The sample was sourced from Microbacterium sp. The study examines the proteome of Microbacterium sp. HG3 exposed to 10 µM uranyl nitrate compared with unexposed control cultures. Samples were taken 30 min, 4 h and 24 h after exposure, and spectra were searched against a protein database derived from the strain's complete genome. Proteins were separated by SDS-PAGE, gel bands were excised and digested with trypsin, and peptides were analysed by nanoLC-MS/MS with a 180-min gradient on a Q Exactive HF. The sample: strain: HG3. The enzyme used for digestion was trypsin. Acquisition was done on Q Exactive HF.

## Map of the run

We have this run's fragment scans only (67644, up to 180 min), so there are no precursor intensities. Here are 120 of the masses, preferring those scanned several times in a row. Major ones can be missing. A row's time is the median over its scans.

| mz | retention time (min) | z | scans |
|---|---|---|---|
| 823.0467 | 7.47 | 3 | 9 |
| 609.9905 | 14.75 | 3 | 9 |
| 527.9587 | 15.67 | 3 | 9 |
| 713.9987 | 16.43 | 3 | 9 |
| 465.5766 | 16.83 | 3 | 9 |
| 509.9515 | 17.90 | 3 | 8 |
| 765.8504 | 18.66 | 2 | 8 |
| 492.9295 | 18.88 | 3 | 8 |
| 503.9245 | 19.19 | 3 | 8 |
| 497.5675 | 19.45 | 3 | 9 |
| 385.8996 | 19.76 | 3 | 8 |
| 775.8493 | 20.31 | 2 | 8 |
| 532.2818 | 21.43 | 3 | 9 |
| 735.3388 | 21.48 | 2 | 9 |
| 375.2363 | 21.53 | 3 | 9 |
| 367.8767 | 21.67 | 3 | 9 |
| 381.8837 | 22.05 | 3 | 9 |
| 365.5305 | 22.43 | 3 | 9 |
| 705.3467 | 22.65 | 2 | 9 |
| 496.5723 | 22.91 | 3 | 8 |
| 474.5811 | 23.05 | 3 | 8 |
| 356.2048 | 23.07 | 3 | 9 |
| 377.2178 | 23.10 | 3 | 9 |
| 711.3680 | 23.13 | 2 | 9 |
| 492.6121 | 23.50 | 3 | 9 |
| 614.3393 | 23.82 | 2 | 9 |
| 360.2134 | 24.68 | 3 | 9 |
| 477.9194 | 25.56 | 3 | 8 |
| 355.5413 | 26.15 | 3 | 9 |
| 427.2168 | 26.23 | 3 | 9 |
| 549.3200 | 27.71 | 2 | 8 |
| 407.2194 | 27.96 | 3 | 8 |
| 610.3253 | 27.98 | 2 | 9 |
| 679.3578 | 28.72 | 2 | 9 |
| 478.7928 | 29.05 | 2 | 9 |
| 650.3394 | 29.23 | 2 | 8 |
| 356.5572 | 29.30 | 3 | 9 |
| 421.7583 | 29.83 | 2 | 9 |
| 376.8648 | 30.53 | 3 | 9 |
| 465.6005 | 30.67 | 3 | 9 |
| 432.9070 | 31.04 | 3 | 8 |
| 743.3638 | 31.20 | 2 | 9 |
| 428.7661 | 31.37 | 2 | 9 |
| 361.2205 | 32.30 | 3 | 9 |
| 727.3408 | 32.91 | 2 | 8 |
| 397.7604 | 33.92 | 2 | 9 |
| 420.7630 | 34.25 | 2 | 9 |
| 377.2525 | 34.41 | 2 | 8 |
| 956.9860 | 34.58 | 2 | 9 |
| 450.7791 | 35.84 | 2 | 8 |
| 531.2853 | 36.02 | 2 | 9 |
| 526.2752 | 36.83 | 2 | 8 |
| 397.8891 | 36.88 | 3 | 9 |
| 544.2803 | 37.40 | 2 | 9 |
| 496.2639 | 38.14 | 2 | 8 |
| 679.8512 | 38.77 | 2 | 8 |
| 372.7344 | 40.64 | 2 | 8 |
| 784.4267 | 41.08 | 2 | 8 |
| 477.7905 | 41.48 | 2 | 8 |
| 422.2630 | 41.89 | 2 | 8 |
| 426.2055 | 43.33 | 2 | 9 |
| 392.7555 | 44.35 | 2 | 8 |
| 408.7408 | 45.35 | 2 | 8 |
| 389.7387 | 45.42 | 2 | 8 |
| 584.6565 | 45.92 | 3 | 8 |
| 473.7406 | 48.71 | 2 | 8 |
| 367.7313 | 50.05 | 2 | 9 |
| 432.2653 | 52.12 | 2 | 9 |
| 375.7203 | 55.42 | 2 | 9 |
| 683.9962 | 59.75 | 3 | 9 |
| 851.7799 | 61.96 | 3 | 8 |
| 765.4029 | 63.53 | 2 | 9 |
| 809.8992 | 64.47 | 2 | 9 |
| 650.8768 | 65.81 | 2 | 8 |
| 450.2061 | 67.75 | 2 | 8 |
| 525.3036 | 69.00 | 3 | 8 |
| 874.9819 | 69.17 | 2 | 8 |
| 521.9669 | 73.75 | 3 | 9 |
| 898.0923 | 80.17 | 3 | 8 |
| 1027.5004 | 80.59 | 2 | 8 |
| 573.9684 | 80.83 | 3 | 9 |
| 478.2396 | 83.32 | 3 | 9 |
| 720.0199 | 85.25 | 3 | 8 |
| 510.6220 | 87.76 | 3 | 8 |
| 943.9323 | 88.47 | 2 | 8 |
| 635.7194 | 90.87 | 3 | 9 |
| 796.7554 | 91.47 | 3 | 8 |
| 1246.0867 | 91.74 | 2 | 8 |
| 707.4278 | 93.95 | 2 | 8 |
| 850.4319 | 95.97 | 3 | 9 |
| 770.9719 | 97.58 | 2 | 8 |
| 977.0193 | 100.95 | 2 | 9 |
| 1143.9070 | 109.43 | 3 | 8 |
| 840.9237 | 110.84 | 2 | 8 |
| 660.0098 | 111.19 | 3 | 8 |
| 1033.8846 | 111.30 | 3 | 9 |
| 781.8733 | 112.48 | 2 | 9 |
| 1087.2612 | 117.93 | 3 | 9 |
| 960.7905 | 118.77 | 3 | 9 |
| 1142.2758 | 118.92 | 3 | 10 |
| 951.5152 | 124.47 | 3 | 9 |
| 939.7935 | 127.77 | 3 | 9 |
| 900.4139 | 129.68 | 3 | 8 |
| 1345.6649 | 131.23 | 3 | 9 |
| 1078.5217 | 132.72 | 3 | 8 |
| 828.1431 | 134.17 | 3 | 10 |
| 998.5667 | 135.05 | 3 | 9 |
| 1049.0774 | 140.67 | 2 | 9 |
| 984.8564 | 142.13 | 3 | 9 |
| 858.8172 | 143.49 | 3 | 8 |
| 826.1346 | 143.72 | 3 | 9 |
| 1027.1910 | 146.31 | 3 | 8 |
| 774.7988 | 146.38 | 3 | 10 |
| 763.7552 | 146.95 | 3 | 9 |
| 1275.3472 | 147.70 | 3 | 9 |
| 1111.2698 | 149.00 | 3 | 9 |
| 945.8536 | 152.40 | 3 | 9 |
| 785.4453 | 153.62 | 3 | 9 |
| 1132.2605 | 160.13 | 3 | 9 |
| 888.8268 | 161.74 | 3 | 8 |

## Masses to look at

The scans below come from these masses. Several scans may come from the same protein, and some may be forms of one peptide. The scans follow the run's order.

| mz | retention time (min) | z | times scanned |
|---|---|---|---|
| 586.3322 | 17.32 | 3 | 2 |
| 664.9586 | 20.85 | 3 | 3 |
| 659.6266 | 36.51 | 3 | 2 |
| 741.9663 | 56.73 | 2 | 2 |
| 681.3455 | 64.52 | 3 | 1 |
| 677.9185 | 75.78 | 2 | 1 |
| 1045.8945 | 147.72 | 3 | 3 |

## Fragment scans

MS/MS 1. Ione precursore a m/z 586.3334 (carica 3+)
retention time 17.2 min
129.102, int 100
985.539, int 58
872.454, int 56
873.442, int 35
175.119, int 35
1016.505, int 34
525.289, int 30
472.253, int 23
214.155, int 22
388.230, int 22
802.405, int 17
Peptide: RGKPPVHLADLTPAER (highly likely)
Fragment annotation: {"985.539": "y9", "872.454": "y8", "175.119": "y1", "472.253": "y4"}

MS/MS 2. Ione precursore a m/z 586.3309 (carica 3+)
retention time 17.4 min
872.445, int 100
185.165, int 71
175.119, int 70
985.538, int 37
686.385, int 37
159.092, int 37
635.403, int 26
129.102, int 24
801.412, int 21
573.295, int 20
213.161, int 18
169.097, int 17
Same precursor as scan 1 and at about the same time. Recurring here: that scan's y1, y8 and y9.
Peptide: RGKPPVHLADLTPAER (highly likely)
Fragment annotation: {"872.445": "y8", "175.119": "y1", "985.538": "y9", "686.385": "y6", "635.403": "b6", "801.412": "y7", "573.295": "y5", "169.097": "int(PA)"}

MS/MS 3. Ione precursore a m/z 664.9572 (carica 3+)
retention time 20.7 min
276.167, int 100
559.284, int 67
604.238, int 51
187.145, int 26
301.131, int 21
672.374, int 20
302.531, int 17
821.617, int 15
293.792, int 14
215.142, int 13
Peptide: HYTSDPEQM[+15.9949]TDLPADTR (highly likely)
Fragment annotation: {"276.167": "y2", "559.284": "y5", "604.238": "b5", "301.131": "b2", "672.374": "y6"}

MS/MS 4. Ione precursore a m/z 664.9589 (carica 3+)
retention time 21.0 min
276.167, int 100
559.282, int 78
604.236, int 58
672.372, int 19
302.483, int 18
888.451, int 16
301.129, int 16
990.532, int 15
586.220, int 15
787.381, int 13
The same precursor as scan 3 and at about the same time. The peaks in common include that scan's b2, b5, y2, y5 and y6.
Peptide: HYTSDPEQM[+15.9949]TDLPADTR (highly likely)
Fragment annotation: {"276.167": "y2", "559.282": "y5", "604.236": "b5", "672.372": "y6", "888.451": "y8", "301.129": "b2", "586.220": "b5-H2O"}

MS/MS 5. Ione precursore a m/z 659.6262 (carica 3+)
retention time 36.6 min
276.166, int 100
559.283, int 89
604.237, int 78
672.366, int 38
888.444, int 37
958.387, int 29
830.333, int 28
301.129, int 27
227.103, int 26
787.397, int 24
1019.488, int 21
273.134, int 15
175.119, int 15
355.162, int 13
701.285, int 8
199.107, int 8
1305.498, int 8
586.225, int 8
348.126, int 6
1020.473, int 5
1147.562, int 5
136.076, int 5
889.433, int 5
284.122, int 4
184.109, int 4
Relative to scan 3, this peptide measures about 15.99 Da lighter. Recurring here: that scan's b2, b5, y2, y5 and y6.
Peptide: HYTSDPEQMTDLPADTR (almost certain)
Fragment annotation: {"276.166": "y2", "559.283": "y5", "604.237": "b5", "672.366": "y6", "888.444": "y8", "958.387": "b8", "830.333": "b7", "301.129": "b2", "227.103": "int(PE)", "787.397": "y7", "1019.488": "y9", "273.134": "a2", "175.119": "y1", "355.162": "int(PEQ)", "701.285": "b6", "199.107": "int(PE-CO)", "1305.498": "b11", "586.225": "b5-H2O", "136.076": "immonium Y", "284.122": "int(PAD)"}

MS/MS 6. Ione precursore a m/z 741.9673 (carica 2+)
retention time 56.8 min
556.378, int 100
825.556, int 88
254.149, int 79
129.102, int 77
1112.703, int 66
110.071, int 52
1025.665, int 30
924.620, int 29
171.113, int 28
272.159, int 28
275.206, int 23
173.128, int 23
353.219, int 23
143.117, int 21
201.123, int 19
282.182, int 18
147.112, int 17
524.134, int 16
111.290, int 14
Peptide: GITVSTVGLVPAIKK (almost certain)
Fragment annotation: {"556.378": "y5", "825.556": "y8", "254.149": "b3-H2O", "129.102": "y1-H2O", "1112.703": "y11", "1025.665": "y10", "924.620": "y9", "171.113": "b2", "272.159": "b3", "275.206": "y2", "173.128": "int(TV-CO)", "353.219": "b4-H2O", "143.117": "a2", "201.123": "int(TV)", "282.182": "int(PAI)", "147.112": "y1"}

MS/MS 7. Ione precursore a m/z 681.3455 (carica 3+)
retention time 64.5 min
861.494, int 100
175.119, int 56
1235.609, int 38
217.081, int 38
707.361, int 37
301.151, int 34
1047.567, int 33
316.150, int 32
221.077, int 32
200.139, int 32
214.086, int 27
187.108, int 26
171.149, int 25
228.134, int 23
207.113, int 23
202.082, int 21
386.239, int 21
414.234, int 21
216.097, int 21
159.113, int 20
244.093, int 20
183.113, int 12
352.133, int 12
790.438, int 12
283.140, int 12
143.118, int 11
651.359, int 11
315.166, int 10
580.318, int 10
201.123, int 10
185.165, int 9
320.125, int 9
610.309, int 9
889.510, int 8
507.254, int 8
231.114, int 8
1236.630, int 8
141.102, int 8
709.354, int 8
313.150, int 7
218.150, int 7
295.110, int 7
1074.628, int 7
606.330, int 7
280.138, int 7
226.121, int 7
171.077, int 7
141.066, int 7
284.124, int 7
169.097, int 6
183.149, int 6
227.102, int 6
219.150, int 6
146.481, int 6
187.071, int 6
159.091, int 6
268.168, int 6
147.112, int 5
Peptide: VSNIVFM[+15.9949]GMGEPLANYKR (highly likely); else VSNIVFMGM[+15.9949]GEPLANYKR (less likely)
These differ only in where the modification sits.
Fragment annotation under the best match: {"861.494": "y7", "175.119": "y1", "1235.609": "y11", "301.151": "b3", "1047.567": "y9", "187.108": "b2", "386.239": "a4", "414.234": "b4", "159.113": "a2", "352.133": "int(FM[+15.9949]G)", "283.140": "b3-H2O", "651.359": "y5", "315.166": "int(SNI)", "580.318": "y4", "284.124": "b3-NH3", "169.097": "b2-H2O"}

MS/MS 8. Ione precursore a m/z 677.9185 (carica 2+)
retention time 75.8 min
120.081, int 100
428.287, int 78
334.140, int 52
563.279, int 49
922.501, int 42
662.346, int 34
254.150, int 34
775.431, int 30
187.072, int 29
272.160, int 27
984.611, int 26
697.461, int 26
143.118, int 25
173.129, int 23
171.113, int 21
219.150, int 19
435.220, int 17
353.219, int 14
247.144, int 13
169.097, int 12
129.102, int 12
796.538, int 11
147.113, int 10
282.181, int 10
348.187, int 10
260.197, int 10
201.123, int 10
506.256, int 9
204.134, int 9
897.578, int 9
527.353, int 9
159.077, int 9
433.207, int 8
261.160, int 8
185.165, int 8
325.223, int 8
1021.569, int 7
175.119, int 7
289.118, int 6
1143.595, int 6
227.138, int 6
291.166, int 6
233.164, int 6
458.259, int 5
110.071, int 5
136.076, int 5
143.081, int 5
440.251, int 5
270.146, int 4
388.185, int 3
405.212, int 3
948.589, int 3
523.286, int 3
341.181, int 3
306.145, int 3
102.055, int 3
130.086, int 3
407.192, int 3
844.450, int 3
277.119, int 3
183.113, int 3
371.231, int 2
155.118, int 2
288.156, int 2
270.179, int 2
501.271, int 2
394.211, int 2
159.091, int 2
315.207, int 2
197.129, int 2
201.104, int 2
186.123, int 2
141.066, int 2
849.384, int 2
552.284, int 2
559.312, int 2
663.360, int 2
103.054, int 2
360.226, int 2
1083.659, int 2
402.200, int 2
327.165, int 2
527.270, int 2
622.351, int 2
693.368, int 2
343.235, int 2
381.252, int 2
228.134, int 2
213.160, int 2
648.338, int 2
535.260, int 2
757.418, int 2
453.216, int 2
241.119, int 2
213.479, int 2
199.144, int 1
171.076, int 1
Compared with scan 6, the neutral mass is about 128.10 Da lighter. Recurring here: that scan's b2, b3 and y1. Moved by the same mass: that scan's y5 to 428.287 (y4 here), y8 to 697.461 (y7 here), y10 to 897.578 (y9 here), y11 to 984.611 (y10 here).
Peptide: GITVSTVGLVPAIK (almost certain)
Fragment annotation: {"428.287": "y4", "254.150": "b3-H2O", "272.160": "b3", "984.611": "y10", "697.461": "y7", "143.118": "a2", "171.113": "b2", "353.219": "b4-H2O", "129.102": "y1-H2O", "147.113": "y1", "282.181": "int(PAI)", "260.197": "y2", "897.578": "y9", "527.353": "y5", "458.259": "b5", "440.251": "b5-H2O", "270.146": "int(TVS-H2O)", "130.086": "y1-NH3", "371.231": "b4", "288.156": "int(TVS)", "270.179": "int(VGL)", "559.312": "b6", "343.235": "a4", "381.252": "int(LVPA)"}
Probably co-isolated: GEFVFLVGASGSGK/2 at m/z 677.85, with b2 187.072, y2 204.134, y3 291.166, b3 334.140, y4 348.187, b4 433.207, y5 435.220, y6 506.256, y7 563.279, y8 662.346, y9 775.431, y10 922.501, y11 1021.569

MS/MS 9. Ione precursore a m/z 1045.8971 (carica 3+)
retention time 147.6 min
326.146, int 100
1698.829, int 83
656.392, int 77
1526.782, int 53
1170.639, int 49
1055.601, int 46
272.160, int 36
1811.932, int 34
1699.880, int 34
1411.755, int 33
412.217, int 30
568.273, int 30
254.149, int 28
Peptide: ANTGIQDLLDAVLLTADAGLDLTANPNKAAR (about even)
Fragment annotation: {"326.146": "b4-H2O", "656.392": "y6", "1526.782": "y15", "1170.639": "y11", "1055.601": "y10", "272.160": "int(TGI)", "1811.932": "y18", "1411.755": "y14", "568.273": "b6-NH3", "254.149": "int(TGI-H2O)"}

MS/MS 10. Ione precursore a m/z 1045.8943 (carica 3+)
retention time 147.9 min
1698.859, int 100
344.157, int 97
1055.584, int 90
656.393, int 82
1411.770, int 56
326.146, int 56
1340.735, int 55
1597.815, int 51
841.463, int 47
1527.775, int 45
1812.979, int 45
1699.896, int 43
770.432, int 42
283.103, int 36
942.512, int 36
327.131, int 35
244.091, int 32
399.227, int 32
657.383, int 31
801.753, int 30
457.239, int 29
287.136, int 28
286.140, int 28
Peptide: ANTGIQDLLDAVLLTADAGLDLTANPNKAAR (highly likely)
Fragment annotation: {"1698.859": "y17", "344.157": "b4", "1055.584": "y10", "656.393": "y6", "1411.770": "y14", "326.146": "b4-H2O", "1340.735": "y13", "1597.815": "y16", "841.463": "y8", "770.432": "y7", "942.512": "y9", "327.131": "b4-NH3", "244.091": "int(QD)", "399.227": "int(LDAV)", "457.239": "b5", "287.136": "b3", "286.140": "int(DAV)"}

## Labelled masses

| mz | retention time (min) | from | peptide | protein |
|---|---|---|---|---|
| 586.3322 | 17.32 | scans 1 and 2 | RGKPPVHLADLTPAER | rlmN |
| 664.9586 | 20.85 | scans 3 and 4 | HYTSDPEQM[+15.9949]TDLPADTR | rlmN |
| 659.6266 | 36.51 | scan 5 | HYTSDPEQMTDLPADTR | rlmN |
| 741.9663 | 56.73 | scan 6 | GITVSTVGLVPAIKK | rlmN |
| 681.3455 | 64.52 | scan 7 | VSNIVFM[+15.9949]GMGEPLANYKR (site uncertain) | rlmN |
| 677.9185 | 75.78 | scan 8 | GITVSTVGLVPAIK | rlmN |
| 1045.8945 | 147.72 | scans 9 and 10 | ANTGIQDLLDAVLLTADAGLDLTANPNKAAR | - |

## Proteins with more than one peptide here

- Scans 1, 2, 3, 4, 5, 6, 7 and 8: 5 peptides of Probable dual-specificity RNA methyltransferase RlmN (rlmN, A0A4Y4BAH4, Microbacterium maritypicum). These scans cover residues 62-77, 101-117, 228-245 and 267-281 of its 433 residues.